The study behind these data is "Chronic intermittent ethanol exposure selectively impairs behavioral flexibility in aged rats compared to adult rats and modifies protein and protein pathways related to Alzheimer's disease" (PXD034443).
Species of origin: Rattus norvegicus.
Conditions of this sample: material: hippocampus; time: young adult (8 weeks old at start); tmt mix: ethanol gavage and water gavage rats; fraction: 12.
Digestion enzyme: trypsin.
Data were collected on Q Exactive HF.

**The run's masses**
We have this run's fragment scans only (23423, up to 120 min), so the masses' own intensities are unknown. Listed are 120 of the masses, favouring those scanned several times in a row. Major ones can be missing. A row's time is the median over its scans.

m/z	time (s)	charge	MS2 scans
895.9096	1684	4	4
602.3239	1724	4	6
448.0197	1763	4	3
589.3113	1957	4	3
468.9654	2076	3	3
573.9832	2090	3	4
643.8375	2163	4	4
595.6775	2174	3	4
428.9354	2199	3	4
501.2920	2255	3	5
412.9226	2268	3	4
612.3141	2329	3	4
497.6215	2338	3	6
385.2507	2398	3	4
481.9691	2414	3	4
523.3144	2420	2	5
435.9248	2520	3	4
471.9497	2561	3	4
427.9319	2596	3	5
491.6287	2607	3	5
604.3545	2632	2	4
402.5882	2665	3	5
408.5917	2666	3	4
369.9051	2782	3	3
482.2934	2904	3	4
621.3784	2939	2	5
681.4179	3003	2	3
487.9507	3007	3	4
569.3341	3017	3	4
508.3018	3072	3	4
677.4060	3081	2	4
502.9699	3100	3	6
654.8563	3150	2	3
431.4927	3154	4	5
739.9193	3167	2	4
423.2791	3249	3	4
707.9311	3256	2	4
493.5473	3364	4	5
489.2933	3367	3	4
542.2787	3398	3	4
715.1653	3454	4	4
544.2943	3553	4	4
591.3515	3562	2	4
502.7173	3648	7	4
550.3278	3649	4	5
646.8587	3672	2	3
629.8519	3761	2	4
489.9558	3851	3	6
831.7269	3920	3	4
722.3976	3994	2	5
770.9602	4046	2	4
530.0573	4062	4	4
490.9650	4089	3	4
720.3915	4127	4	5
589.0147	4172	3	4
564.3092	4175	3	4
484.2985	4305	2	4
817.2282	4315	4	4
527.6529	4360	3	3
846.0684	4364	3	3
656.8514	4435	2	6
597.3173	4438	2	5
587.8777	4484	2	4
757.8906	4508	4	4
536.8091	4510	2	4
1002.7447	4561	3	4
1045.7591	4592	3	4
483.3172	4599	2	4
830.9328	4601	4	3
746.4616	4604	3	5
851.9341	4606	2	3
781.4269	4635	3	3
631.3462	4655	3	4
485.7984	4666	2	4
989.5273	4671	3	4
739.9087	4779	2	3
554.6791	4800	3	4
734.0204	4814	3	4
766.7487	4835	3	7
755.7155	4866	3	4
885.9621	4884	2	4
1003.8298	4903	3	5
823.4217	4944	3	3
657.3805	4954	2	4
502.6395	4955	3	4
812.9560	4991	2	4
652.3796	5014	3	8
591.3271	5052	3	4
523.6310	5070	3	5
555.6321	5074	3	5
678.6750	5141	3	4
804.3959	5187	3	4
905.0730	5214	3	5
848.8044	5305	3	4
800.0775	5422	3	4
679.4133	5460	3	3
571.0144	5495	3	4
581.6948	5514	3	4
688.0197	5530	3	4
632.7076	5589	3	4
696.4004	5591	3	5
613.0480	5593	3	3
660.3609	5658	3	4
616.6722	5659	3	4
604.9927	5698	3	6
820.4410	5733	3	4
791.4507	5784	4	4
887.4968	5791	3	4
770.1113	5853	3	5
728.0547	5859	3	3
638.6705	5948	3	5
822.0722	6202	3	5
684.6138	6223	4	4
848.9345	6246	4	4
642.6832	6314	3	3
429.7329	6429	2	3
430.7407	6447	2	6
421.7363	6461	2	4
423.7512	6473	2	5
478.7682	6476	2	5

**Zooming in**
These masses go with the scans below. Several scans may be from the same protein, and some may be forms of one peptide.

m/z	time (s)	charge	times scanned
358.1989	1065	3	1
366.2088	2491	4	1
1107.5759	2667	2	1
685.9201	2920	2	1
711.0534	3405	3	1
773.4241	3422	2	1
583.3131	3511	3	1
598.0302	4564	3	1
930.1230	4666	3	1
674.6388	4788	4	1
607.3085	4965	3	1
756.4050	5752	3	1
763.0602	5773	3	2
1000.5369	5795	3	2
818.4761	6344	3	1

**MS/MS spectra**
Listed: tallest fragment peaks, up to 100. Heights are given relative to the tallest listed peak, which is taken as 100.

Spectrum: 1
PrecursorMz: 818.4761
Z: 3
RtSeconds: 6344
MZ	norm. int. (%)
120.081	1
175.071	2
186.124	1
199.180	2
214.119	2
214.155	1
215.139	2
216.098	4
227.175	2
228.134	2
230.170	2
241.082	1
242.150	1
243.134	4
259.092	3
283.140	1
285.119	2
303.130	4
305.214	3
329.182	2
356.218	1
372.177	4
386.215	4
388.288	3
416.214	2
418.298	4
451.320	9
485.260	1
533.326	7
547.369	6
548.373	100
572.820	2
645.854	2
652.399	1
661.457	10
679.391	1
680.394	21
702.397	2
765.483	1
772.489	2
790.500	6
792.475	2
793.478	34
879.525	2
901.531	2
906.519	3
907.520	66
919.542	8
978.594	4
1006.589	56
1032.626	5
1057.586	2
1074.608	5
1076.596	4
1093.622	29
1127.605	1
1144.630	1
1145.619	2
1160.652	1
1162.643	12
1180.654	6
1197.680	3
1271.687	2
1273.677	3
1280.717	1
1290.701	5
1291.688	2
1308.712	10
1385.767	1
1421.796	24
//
Proposed peptide: [TMTpro]-IDFLNVSSQLLEELPK[TMTpro] (high)
Ions assigned: 451.320 y1 +K[TMTpro] | 548.373 y2 +P | 661.457 y3 +L | 790.500 y4 +E | 919.542 y5 +E | 1032.626 y6 +L | 418.298 b1 +[TMTpro]-I | 533.326 b2 +D | 680.394 b3 +F | 793.478 b4 +L | 907.520 b5 +N | 1006.589 b6 +V | 1093.622 b7 +S | 1180.654 b8 +S | 1308.712 b9 +Q | 1421.796 b10 +L | 772.489 y4-H2O | 901.531 y5-H2O | 1076.596 b7-NH3 | 1162.643 b8-H2O | 1290.701 b9-H2O | 1291.688 b9-NH3 | 652.399 a3 | 765.483 a4 | 879.525 a5 | 978.594 a6 | 1280.717 a9 | 175.071 int. SS | 186.124 int. NV-CO | 199.180 int. LL-CO | 214.119 int. NV | 214.155 int. QL-CO | 215.139 int. LE-CO | 216.098 int. SQ | 227.175 int. LL | 228.134 int. LN | 241.082 int. EE-H2O | 242.150 int. QL | 243.134 int. LE | 259.092 int. EE | 285.119 int. SSQ-H2O | 303.130 int. SSQ | 329.182 int. SQL | 356.218 int. LLE | 372.177 int. LEE | 416.214 int. SSQL | 485.260 int. LLEE | 120.081 imm(F) | 305.214 cleaved tag

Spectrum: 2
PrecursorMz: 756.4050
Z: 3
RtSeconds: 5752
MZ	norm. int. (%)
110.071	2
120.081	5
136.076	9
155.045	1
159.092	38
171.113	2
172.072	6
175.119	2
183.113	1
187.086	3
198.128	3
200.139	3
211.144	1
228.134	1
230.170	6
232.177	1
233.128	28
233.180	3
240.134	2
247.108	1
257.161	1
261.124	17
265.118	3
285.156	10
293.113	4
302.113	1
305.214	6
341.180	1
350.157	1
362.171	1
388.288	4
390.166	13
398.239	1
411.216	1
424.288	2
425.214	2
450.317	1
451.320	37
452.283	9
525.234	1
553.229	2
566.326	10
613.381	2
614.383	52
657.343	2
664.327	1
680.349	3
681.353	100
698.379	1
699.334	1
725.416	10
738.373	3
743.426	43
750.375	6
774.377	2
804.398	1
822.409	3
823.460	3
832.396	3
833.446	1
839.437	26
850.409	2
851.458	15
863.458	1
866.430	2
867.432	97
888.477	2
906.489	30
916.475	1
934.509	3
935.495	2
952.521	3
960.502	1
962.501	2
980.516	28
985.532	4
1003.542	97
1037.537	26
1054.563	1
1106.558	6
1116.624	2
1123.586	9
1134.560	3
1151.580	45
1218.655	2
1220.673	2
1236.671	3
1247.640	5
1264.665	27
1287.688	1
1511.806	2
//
Proposed peptide: [TMTpro]-FNDWLGNLPYEYK[TMTpro] (high)
Ions assigned: 451.320 y1 +K[TMTpro] | 614.383 y2 +Y | 743.426 y3 +E | 906.489 y4 +Y | 1003.542 y5 +P | 1116.624 y6 +L | 1287.688 y8 +GN | 452.283 b1 +[TMTpro]-F | 566.326 b2 +N | 681.353 b3 +D | 867.432 b4 +W | 980.516 b5 +L | 1037.537 b6 +G | 1151.580 b7 +N | 1264.665 b8 +L | 725.416 y3-H2O | 888.477 y4-H2O | 985.532 y5-H2O | 664.327 b3-NH3 | 850.409 b4-NH3 | 962.501 b5-H2O | 1134.560 b7-NH3 | 1247.640 b8-NH3 | 424.288 a1 | 839.437 a4 | 952.521 a5 | 1123.586 a7 | 1236.671 a8 | 171.113 int. LG | 172.072 int. GN | 200.139 int. NL-CO | 211.144 int. LP | 228.134 int. NL | 233.128 int. PY-CO | 261.124 int. PY | 265.118 int. YE-CO | 285.156 int. LGN | 293.113 int. YE | 302.113 int. DW | 390.166 int. PYE | 398.239 int. LGNL | 553.229 int. PYEY | 120.081 imm(F) | 136.076 imm(Y) | 159.092 imm(W) | 305.214 cleaved tag

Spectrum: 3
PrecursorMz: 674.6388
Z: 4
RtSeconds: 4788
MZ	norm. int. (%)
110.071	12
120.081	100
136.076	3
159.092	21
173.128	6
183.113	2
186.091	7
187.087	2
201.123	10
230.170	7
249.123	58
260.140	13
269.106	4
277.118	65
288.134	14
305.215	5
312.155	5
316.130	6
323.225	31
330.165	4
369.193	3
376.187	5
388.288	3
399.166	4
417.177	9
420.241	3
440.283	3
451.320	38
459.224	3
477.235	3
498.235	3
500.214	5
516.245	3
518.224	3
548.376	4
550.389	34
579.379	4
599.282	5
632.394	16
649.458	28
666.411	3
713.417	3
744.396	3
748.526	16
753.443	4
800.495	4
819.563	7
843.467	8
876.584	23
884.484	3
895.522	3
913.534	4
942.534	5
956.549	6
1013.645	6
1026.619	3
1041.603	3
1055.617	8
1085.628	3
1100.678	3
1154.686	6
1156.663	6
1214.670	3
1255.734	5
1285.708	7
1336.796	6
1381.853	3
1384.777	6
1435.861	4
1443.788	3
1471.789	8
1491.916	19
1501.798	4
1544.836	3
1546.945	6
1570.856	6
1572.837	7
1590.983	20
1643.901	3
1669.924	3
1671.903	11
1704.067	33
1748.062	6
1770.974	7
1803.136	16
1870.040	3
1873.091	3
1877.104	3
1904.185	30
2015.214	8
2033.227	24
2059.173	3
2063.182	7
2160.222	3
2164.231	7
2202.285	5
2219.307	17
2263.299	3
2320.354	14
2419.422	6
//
Proposed peptide: [TMTpro]-FEVTWETVLVSSHGAVVVK[TMTpro] (high)
Ions assigned: 451.320 y1 +K[TMTpro] | 550.389 y2 +V | 649.458 y3 +V | 748.526 y4 +V | 819.563 y5 +A | 876.584 y6 +G | 1013.645 y7 +H | 1100.678 y8 +S | 800.495 y13++ | 1381.853 y11-H2O | 312.155 int. EVT-H2O | 330.165 int. EVT | 399.166 int. TWE-H2O | 417.177 int. TWE | 516.245 int. EVTW | 518.224 int. TWET | 110.071 imm(H) | 120.081 imm(F) | 159.092 imm(W) | 305.215 cleaved tag

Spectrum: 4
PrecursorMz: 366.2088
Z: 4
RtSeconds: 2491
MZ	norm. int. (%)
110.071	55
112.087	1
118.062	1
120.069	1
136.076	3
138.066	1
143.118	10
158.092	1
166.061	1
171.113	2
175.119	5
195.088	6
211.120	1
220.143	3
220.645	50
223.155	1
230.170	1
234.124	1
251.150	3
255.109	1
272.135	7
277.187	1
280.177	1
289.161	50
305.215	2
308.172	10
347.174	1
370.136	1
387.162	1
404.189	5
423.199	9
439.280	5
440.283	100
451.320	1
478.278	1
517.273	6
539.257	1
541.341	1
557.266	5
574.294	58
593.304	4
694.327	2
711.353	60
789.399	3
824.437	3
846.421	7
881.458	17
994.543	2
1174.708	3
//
Proposed peptide: [TMTpro]-YLGLHGLDNR (high)
Ions assigned: 175.119 y1 +R | 289.161 y2 +N | 404.189 y3 +D | 517.273 y4 +L | 574.294 y5 +G | 711.353 y6 +H | 824.437 y7 +L | 881.458 y8 +G | 994.543 y9 +L | 158.092 y1-NH3 | 272.135 y2-NH3 | 387.162 y3-NH3 | 557.266 y5-NH3 | 694.327 y6-NH3 | 347.174 y6-H2O++ | 440.283 a1 | 143.118 int. LG-CO | 171.113 int. LG | 195.088 int. HG | 223.155 int. LH-CO | 251.150 int. LH | 308.172 int. GLH | 423.199 int. HGLD | 110.071 imm(H) | 112.087 imm(R-NH3) | 136.076 imm(Y) | 305.215 cleaved tag

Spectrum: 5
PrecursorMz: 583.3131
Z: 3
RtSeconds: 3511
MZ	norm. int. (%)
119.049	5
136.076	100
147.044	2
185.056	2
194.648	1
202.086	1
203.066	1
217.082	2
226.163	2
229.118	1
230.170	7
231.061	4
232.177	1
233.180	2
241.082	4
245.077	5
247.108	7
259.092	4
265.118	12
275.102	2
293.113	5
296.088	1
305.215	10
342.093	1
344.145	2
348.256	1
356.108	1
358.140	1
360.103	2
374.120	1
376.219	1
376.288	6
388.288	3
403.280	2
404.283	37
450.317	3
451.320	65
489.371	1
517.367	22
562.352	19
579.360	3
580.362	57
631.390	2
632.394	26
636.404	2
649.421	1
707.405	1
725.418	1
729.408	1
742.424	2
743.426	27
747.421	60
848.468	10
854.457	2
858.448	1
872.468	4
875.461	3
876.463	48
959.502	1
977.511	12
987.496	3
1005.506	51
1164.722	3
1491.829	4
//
Proposed peptide: [TMTpro]-VIDDEEYEK[TMTpro] (high)
Ions assigned: 451.320 y1 +K[TMTpro] | 226.163 y1++ | 580.362 y2 +E | 743.426 y3 +Y | 872.468 y4 +E | 404.283 b1 +[TMTpro]-V | 517.367 b2 +I | 632.394 b3 +D | 747.421 b4 +D | 876.463 b5 +E | 1005.506 b6 +E | 562.352 y2-H2O | 725.418 y3-H2O | 854.457 y4-H2O | 729.408 b4-H2O | 858.448 b5-H2O | 987.496 b6-H2O | 376.288 a1 | 489.371 a2 | 848.468 a5 | 977.511 a6 | 203.066 int. DD-CO | 217.082 int. DE-CO | 229.118 int. ID | 231.061 int. DD | 241.082 int. EE-H2O | 245.077 int. DE | 259.092 int. EE | 265.118 int. EY-CO | 275.102 int. EY-H2O | 293.113 int. EY | 342.093 int. DDE-H2O | 344.145 int. IDD | 356.108 int. DEE-H2O | 360.103 int. DDE | 374.120 int. DEE | 136.076 imm(Y) | 305.215 cleaved tag

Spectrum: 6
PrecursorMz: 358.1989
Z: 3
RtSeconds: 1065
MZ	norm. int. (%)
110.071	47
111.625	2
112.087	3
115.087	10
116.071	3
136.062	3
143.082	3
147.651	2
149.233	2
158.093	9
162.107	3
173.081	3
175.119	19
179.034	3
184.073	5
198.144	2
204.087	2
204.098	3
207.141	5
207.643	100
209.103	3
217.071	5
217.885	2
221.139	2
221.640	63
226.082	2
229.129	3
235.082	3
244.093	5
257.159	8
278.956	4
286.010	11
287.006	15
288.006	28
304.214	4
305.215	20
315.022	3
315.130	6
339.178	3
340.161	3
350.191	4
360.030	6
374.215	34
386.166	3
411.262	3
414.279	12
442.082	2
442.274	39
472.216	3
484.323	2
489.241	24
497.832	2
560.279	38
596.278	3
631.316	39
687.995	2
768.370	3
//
Proposed peptide: [TMTpro]-HAADQAR (high)
Ions assigned: 175.119 y1 +R | 374.215 y3 +QA | 489.241 y4 +D | 560.279 y5 +A | 631.316 y6 +A | 442.274 b1 +[TMTpro]-H | 221.640 b1++ | 257.159 b2++ +A | 350.191 b4++ +AD | 158.093 y1-NH3 | 229.129 y2-NH3 | 472.216 y4-NH3 | 414.279 a1 | 115.087 int. AA-CO | 143.082 int. AA | 244.093 int. DQ | 315.130 int. ADQ | 386.166 int. AADQ | 110.071 imm(H) | 112.087 imm(R-NH3) | 305.215 cleaved tag

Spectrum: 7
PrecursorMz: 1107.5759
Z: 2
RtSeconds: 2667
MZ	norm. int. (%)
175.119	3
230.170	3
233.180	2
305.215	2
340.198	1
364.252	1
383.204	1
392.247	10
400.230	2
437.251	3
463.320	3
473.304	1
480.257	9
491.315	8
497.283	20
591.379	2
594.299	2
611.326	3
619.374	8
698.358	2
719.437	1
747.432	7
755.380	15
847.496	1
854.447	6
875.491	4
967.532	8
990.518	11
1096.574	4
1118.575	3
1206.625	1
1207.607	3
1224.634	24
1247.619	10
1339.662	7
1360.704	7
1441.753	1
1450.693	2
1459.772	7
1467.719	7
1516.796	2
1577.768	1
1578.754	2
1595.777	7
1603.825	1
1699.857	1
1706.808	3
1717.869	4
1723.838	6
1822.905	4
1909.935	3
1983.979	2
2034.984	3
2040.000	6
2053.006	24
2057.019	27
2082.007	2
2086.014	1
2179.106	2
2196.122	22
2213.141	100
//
Proposed peptide: [TMTpro]-SVQQQDQELVGSNPPQR (high)
Ions assigned: 175.119 y1 +R | 400.230 y3 +PQ | 497.283 y4 +P | 611.326 y5 +N | 698.358 y6 +S | 755.380 y7 +G | 854.447 y8 +V | 967.532 y9 +L | 1096.574 y10 +E | 1224.634 y11 +Q | 1339.662 y12 +D | 1467.719 y13 +Q | 1595.777 y14 +Q | 1723.838 y15 +Q | 1822.905 y16 +V | 392.247 b1 +[TMTpro]-S | 491.315 b2 +V | 619.374 b3 +Q | 747.432 b4 +Q | 875.491 b5 +Q | 990.518 b6 +D | 1118.575 b7 +Q | 1247.619 b8 +E | 1360.704 b9 +L | 1459.772 b10 +V | 1516.796 b11 +G | 1603.825 b12 +S | 1717.869 b13 +N | 383.204 y3-NH3 | 480.257 y4-NH3 | 594.299 y5-NH3 | 1206.625 y11-H2O | 1207.607 y11-NH3 | 1450.693 y13-NH3 | 1577.768 y14-H2O | 1578.754 y14-NH3 | 1706.808 y15-NH3 | 473.304 b2-H2O | 1441.753 b10-H2O | 1699.857 b13-H2O | 364.252 a1 | 463.320 a2 | 591.379 a3 | 719.437 a4 | 847.496 a5 | 305.215 cleaved tag

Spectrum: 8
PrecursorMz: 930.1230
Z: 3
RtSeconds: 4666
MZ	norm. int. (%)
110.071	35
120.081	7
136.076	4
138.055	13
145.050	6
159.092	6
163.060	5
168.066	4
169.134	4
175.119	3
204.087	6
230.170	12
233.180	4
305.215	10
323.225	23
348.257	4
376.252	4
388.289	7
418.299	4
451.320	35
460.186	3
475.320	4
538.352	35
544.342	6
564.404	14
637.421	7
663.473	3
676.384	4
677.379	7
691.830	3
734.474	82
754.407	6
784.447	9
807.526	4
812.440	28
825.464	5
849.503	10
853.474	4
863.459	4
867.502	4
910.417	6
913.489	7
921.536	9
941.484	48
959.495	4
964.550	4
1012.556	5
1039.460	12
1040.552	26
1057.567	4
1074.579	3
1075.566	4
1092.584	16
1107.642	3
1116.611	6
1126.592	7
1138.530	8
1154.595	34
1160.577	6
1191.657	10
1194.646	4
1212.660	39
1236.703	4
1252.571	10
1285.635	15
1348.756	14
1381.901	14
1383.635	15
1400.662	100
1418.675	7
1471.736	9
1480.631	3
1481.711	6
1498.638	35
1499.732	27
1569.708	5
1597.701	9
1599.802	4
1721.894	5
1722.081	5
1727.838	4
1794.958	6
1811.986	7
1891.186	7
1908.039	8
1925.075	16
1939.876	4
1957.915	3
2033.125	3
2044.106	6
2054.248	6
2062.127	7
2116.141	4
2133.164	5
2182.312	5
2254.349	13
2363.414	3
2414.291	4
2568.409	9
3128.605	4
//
Proposed peptide: [TMTpro]-AVS[Phospho]MHEVNMDVVENDPVSK[TMTpro] (low)
Ions assigned: 451.320 y1 +K[TMTpro] | 538.352 y2 +S | 637.421 y3 +V | 734.474 y4 +P | 849.503 y5 +D | 1092.584 y7 +EN | 1191.657 y8 +V | 376.252 b1 +[TMTpro]-A | 475.320 b2 +V | 910.417 b5 +S[Phospho]MH | 1039.460 b6 +E | 1138.530 b7 +V | 1252.571 b8 +N | 1498.638 b10 +MD | 1597.701 b11 +V | 1939.876 b14 +VEN | 1074.579 y7-H2O | 1075.566 y7-NH3 | 544.342 b3-H3PO4 | 812.440 b5-H3PO4 | 941.484 b6-H3PO4 | 1040.552 b7-H3PO4 | 1154.595 b8-H3PO4 | 1285.635 b9-H3PO4 | 1400.662 b10-H3PO4 | 1480.631 b10-H2O | 1499.732 b11-H3PO4 | 1727.838 b13-H3PO4 | 348.257 a1 | 1569.708 a11 | 460.186 int. VNMD | 110.071 imm(H) | 305.215 cleaved tag

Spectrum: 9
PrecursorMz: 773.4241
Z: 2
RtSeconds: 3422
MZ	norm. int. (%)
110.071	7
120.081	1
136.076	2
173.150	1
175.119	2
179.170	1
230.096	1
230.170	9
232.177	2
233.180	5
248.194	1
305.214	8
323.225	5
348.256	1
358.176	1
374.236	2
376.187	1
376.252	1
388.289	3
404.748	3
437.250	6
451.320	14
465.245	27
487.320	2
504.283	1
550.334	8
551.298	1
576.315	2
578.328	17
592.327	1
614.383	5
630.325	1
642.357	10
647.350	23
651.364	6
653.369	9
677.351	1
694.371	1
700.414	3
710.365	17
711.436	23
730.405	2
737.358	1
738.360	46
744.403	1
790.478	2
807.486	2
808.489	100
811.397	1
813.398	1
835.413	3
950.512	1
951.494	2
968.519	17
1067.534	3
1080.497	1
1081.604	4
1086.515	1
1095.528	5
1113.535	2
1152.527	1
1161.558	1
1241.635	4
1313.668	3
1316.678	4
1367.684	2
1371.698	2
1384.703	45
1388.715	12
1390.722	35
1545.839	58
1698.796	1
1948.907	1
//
Proposed peptide: [TMTpro]-C[Carbamidomethyl]IC[Carbamidomethyl]PPYK[TMTpro] (high)
Ions assigned: 451.320 y1 +K[TMTpro] | 614.383 y2 +Y | 711.436 y3 +P | 808.489 y4 +P | 404.748 y4++ | 968.519 y5 +C[Carbamidomethyl] | 1081.604 y6 +I | 465.245 b1 +[TMTpro]-C[Carbamidomethyl] | 578.328 b2 +I | 738.360 b3 +C[Carbamidomethyl] | 835.413 b4 +P | 1095.528 b6 +PY | 790.478 y4-H2O | 951.494 y5-NH3 | 437.250 a1 | 550.334 a2 | 710.365 a3 | 1067.534 a6 | 1545.839 parent | 358.176 int. PPY | 136.076 imm(Y) | 305.214 cleaved tag

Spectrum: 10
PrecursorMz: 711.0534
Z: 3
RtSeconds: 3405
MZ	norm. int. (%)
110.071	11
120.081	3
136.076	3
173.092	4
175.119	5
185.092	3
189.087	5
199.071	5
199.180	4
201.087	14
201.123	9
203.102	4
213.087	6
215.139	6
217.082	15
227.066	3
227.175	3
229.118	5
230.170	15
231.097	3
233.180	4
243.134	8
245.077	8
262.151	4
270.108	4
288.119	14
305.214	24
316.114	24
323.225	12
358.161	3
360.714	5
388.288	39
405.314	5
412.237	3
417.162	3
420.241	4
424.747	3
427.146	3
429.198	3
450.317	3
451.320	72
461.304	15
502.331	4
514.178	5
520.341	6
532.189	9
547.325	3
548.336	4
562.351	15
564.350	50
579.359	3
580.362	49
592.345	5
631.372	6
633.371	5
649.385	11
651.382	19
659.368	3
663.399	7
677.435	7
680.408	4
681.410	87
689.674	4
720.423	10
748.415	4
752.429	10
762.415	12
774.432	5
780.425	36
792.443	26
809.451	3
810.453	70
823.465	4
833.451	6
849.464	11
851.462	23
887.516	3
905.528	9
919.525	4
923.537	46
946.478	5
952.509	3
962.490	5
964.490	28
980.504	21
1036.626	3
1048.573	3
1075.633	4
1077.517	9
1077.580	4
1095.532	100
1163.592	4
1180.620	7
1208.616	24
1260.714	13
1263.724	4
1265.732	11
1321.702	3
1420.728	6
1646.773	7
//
Proposed peptide: MK[TMTpro]SEAEDILETEK[TMTpro] (high)
Ions assigned: 451.320 y1 +K[TMTpro] | 580.362 y2 +E | 681.410 y3 +T | 810.453 y4 +E | 923.537 y5 +L | 1036.626 y6 +I | 564.350 b2 +MK[TMTpro] | 651.382 b3 +S | 780.425 b4 +E | 851.462 b5 +A | 980.504 b6 +E | 1095.532 b7 +D | 1208.616 b8 +I | 1321.702 b9 +L | 562.351 y2-H2O | 663.399 y3-H2O | 792.443 y4-H2O | 905.528 y5-H2O | 547.325 b2-NH3 | 633.371 b3-H2O | 762.415 b4-H2O | 833.451 b5-H2O | 962.490 b6-H2O | 1077.517 b7-H2O | 752.429 a4 | 823.465 a5 | 952.509 a6 | 1180.620 a8 | 173.092 int. EA-CO | 189.087 int. SE-CO | 199.071 int. SE-H2O | 199.180 int. IL-CO | 201.087 int. EA | 201.123 int. DI-CO | 203.102 int. ET-CO | 213.087 int. ET-H2O | 215.139 int. LE-CO | 217.082 int. SE | 227.066 int. ED-H2O | 227.175 int. IL | 229.118 int. DI | 231.097 int. ET | 243.134 int. LE | 245.077 int. ED | 270.108 int. SEA-H2O | 288.119 int. SEA | 316.114 int. AED | 358.161 int. EDI | 417.162 int. SEAE | 429.198 int. AEDI | 502.331 int. K[TMTpro]S-H2O | 520.341 int. K[TMTpro]S | 631.372 int. K[TMTpro]SE-H2O | 649.385 int. K[TMTpro]SE | 720.423 int. K[TMTpro]SEA | 305.214 cleaved tag

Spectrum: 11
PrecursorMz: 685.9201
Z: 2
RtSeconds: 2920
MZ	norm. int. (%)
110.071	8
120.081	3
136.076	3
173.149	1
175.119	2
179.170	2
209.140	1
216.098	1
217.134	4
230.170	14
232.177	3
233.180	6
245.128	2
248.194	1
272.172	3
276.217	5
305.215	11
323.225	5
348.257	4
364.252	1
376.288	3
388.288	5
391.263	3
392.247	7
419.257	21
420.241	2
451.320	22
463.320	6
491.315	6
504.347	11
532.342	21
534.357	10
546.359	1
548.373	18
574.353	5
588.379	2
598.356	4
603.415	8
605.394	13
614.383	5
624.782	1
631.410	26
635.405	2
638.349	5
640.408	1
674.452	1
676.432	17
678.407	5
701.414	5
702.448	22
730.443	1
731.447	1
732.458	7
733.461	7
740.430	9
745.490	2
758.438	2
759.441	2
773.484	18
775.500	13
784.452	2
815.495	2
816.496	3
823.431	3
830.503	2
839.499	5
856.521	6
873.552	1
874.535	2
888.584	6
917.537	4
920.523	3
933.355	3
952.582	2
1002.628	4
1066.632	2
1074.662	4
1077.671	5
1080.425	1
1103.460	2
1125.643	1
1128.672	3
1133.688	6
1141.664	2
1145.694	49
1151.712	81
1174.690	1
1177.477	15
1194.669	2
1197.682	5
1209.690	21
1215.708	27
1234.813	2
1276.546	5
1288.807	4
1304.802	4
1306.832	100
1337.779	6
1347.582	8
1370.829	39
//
Proposed peptide: [TMTpro]-NIVAAM[Oxidation]K[TMTpro] (high)
Ions assigned: 451.320 y1 +K[TMTpro] | 598.356 y2 +M[Oxidation] | 740.430 y4 +AA | 839.499 y5 +V | 952.582 y6 +I | 419.257 b1 +[TMTpro]-N | 532.342 b2 +I | 631.410 b3 +V | 702.448 b4 +A | 773.484 b5 +A | 920.523 b6 +M[Oxidation] | 534.357 y2-CH4SO | 605.394 y3-CH4SO | 676.432 y4-CH4SO | 775.500 y5-CH4SO | 888.584 y6-CH4SO | 614.383 b3-NH3 | 856.521 b6-CH4SO | 391.263 a1 | 504.347 a2 | 603.415 a3 | 674.452 a4 | 745.490 a5 | 1370.829 parent | 305.215 cleaved tag

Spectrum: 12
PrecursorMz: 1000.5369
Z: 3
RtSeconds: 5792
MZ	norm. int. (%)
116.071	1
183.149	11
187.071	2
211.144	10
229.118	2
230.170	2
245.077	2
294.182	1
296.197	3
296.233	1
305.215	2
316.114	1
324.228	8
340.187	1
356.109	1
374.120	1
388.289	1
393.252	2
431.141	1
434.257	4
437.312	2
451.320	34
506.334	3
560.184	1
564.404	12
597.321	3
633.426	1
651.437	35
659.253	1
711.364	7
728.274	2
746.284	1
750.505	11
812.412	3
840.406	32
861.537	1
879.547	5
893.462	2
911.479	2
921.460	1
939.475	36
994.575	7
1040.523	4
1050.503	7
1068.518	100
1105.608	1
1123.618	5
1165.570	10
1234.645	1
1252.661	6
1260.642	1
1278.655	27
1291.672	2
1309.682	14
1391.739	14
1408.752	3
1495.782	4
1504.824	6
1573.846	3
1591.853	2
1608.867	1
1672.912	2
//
Proposed peptide: [TMTpro]-EYNEVEPIILSVGEEDEVSIK[TMTpro] (high)
Ions assigned: 451.320 y1 +K[TMTpro] | 564.404 y2 +I | 651.437 y3 +S | 750.505 y4 +V | 879.547 y5 +E | 994.575 y6 +D | 1123.618 y7 +E | 1252.661 y8 +E | 1309.682 y9 +G | 1408.752 y10 +V | 1495.782 y11 +S | 1608.867 y12 +L | 434.257 b1 +[TMTpro]-E | 597.321 b2 +Y | 711.364 b3 +N | 840.406 b4 +E | 939.475 b5 +V | 1068.518 b6 +E | 1165.570 b7 +P | 1278.655 b8 +I | 1391.739 b9 +I | 1504.824 b10 +L | 1591.853 b11 +S | 633.426 y3-H2O | 861.537 y5-H2O | 1105.608 y7-H2O | 1234.645 y8-H2O | 1291.672 y9-H2O | 921.460 b5-H2O | 1050.503 b6-H2O | 1260.642 b8-H2O | 1573.846 b11-H2O | 1672.912 b12-H2O | 812.412 a4 | 911.479 a5 | 1040.523 a6 | 183.149 int. PI-CO | 187.071 int. GE | 211.144 int. PI | 229.118 int. EV | 245.077 int. ED | 316.114 int. GEE | 324.228 int. PII | 340.187 int. EPI | 356.109 int. EED-H2O | 374.120 int. EED | 431.141 int. GEED | 437.312 int. PIIL | 305.215 cleaved tag

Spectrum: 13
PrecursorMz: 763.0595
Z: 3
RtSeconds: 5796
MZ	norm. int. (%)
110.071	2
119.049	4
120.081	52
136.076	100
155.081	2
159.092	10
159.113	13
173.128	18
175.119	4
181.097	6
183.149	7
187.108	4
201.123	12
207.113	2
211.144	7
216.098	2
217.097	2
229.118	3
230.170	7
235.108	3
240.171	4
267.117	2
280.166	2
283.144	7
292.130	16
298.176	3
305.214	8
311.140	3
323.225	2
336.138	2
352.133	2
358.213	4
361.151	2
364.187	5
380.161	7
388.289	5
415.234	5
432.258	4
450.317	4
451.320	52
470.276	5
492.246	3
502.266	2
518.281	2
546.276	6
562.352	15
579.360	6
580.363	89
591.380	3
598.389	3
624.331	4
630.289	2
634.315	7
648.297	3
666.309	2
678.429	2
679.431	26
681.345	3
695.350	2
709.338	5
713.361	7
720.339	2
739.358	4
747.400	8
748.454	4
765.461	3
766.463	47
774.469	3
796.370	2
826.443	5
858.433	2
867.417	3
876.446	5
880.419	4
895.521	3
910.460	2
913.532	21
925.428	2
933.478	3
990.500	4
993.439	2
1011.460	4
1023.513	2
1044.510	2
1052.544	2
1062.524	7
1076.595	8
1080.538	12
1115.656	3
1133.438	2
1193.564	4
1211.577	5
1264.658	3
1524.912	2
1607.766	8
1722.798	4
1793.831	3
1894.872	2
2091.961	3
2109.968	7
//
Proposed peptide: SLYQSSPLFGMYFSVEK[TMTpro] (fairly high) / SIYQSSPLFGMYFSVEK[TMTpro] (very low)
These differ only by I and L, which have the same mass.
Ions assigned for the first candidate: 451.320 y1 +K[TMTpro] | 580.363 y2 +E | 679.431 y3 +V | 766.463 y4 +S | 913.532 y5 +F | 1076.595 y6 +Y | 1264.658 y8 +GM | 201.123 b2 +SL | 364.187 b3 +Y | 492.246 b4 +Q | 666.309 b6 +SS | 876.446 b8 +PL | 1023.513 b9 +F | 1080.538 b10 +G | 1211.577 b11 +M | 562.352 y2-H2O | 748.454 y4-H2O | 895.521 y5-H2O | 648.297 b6-H2O | 858.433 b8-H2O | 1062.524 b10-H2O | 1193.564 b11-H2O | 173.128 a2 | 1052.544 a10 | 159.113 int. SV-CO | 183.149 int. PL-CO | 187.108 int. SV | 207.113 int. FS-CO | 211.144 int. PL | 216.098 int. QS | 217.097 int. FS-H2O | 229.118 int. VE | 235.108 int. FS | 280.166 int. SPL-H2O | 283.144 int. YF-CO | 292.130 int. YQ | 298.176 int. SPL | 311.140 int. YF | 336.138 int. FGM | 352.133 int. GMY | 358.213 int. PLF | 415.234 int. PLFG | 546.276 int. PLFGM | 709.338 int. PLFGMY | 120.081 imm(F) | 136.076 imm(Y) | 305.214 cleaved tag

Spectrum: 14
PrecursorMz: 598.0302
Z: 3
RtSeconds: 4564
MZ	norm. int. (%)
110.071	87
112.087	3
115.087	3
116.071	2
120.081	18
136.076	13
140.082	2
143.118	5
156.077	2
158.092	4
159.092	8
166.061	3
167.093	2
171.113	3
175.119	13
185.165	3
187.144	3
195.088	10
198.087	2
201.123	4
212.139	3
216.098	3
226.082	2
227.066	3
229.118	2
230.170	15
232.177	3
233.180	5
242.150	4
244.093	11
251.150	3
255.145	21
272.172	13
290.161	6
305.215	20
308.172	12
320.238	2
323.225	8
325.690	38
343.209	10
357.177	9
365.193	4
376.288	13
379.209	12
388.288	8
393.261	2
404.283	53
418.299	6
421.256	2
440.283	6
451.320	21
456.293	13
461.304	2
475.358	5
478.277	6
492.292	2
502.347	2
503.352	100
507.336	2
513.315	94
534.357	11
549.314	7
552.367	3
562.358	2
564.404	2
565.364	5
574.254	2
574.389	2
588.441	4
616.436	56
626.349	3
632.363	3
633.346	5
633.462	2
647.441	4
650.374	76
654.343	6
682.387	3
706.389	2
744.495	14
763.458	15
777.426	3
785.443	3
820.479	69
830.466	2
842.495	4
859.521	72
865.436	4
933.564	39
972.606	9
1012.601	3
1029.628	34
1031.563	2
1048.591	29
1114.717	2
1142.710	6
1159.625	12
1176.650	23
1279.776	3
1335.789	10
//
Proposed peptide: [TMTpro]-VVIQDLGIHGLAPR (high)
Ions assigned: 175.119 y1 +R | 272.172 y2 +P | 343.209 y3 +A | 456.293 y4 +L | 513.315 y5 +G | 650.374 y6 +H | 325.690 y6++ | 763.458 y7 +I | 820.479 y8 +G | 933.564 y9 +L | 1048.591 y10 +D | 1176.650 y11 +Q | 404.283 b1 +[TMTpro]-V | 503.352 b2 +V | 616.436 b3 +I | 744.495 b4 +Q | 859.521 b5 +D | 972.606 b6 +L | 1029.628 b7 +G | 1142.710 b8 +I | 1279.776 b9 +H | 158.092 y1-NH3 | 255.145 y2-NH3 | 633.346 y6-NH3 | 1031.563 y10-NH3 | 1159.625 y11-NH3 | 842.495 b5-NH3 | 1012.601 b7-NH3 | 376.288 a1 | 475.358 a2 | 588.441 a3 | 1114.717 a8 | 143.118 int. LG-CO | 167.093 int. HG-CO | 171.113 int. LG | 195.088 int. HG | 201.123 int. DL-CO | 216.098 int. QD-CO | 229.118 int. DL | 242.150 int. IQ | 244.093 int. QD | 251.150 int. IH | 308.172 int. GIH | 357.177 int. IQD | 365.193 int. GIHG | 379.209 int. HGLA | 421.256 int. LGIH | 110.071 imm(H) | 112.087 imm(R-NH3) | 305.215 cleaved tag

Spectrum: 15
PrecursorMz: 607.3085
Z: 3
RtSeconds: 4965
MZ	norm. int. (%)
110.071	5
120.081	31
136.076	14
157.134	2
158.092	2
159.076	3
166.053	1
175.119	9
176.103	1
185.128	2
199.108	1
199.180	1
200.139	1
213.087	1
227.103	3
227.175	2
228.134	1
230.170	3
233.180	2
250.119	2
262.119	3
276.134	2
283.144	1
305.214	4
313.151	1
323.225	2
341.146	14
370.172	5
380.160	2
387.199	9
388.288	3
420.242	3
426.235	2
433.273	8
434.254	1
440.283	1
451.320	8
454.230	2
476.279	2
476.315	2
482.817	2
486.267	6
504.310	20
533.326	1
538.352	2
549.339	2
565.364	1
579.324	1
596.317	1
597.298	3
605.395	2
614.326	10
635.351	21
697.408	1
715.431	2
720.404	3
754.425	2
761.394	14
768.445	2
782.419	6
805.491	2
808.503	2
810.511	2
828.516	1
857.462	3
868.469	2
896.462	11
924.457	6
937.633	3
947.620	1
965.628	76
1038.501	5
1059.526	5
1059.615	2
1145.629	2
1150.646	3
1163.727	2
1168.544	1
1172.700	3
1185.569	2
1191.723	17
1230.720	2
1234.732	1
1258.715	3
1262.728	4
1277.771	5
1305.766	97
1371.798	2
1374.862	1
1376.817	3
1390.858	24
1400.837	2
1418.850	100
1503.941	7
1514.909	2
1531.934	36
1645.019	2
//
Proposed peptide: [TMTpro]-QAMFNYFQVPDR (high)
Ions assigned: 175.119 y1 +R | 387.199 y3 +PD | 486.267 y4 +V | 614.326 y5 +Q | 761.394 y6 +F | 924.457 y7 +Y | 1038.501 y8 +N | 1185.569 y9 +F | 433.273 b1 +[TMTpro]-Q | 504.310 b2 +A | 635.351 b3 +M | 782.419 b4 +F | 896.462 b5 +N | 1059.526 b6 +Y | 158.092 y1-NH3 | 370.172 y3-NH3 | 596.317 y5-H2O | 597.298 y5-NH3 | 1168.544 y9-NH3 | 476.315 a2 | 754.425 a4 | 868.469 a5 | 120.081 imm(F) | 136.076 imm(Y) | 305.214 cleaved tag

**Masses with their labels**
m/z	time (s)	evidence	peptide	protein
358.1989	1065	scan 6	[TMTpro]-HAADQAR	Slc8a1
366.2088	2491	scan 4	[TMTpro]-YLGLHGLDNR	Dpp6
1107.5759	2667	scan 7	[TMTpro]-SVQQQDQELVGSNPPQR	a variant or close relative of Dpp6
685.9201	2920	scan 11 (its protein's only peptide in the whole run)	[TMTpro]-NIVAAM[Oxidation]K[TMTpro]	Blvrb (rests on one peptide)
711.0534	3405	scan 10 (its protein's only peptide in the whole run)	MK[TMTpro]SEAEDILETEK[TMTpro]	Plgrkt (rests on one peptide)
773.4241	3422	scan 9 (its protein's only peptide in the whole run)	[TMTpro]-C[Carbamidomethyl]IC[Carbamidomethyl]PPYK[TMTpro]	Tmem9b (rests on one peptide)
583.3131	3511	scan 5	[TMTpro]-VIDDEEYEK[TMTpro]	Slc8a1
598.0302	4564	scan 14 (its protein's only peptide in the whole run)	[TMTpro]-VVIQDLGIHGLAPR	Dchs1 (rests on one peptide)
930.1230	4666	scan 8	[TMTpro]-AVS[Phospho]MHEVNMDVVENDPVSK[TMTpro] (uncertain)	Slc8a1, if the peptide is right
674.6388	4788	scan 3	[TMTpro]-FEVTWETVLVSSHGAVVVK[TMTpro]	Dpp6
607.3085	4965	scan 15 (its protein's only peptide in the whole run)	[TMTpro]-QAMFNYFQVPDR	Nagk (rests on one peptide)
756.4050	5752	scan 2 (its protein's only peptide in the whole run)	[TMTpro]-FNDWLGNLPYEYK[TMTpro]	Mpped2 (rests on one peptide)
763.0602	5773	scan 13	SLYQSSPLFGMYFSVEK[TMTpro]	Mtarc2
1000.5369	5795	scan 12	[TMTpro]-EYNEVEPIILSVGEEDEVSIK[TMTpro]	Gfus
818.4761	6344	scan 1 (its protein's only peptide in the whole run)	[TMTpro]-IDFLNVSSQLLEELPK[TMTpro]	Exoc1 (rests on one peptide)

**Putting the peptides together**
- Scans 3, 4 and 7: 3 peptides of A-type potassium channel modulatory protein DPP6 (Dpp6, P46101) or of its close relatives.
- Scans 5 and 6: 2 peptides of Sodium/calcium exchanger 1 (Slc8a1, Q01728). These scans cover residues 379-385 and 607-615 of its 971 residues. Scan 8 may belong here too.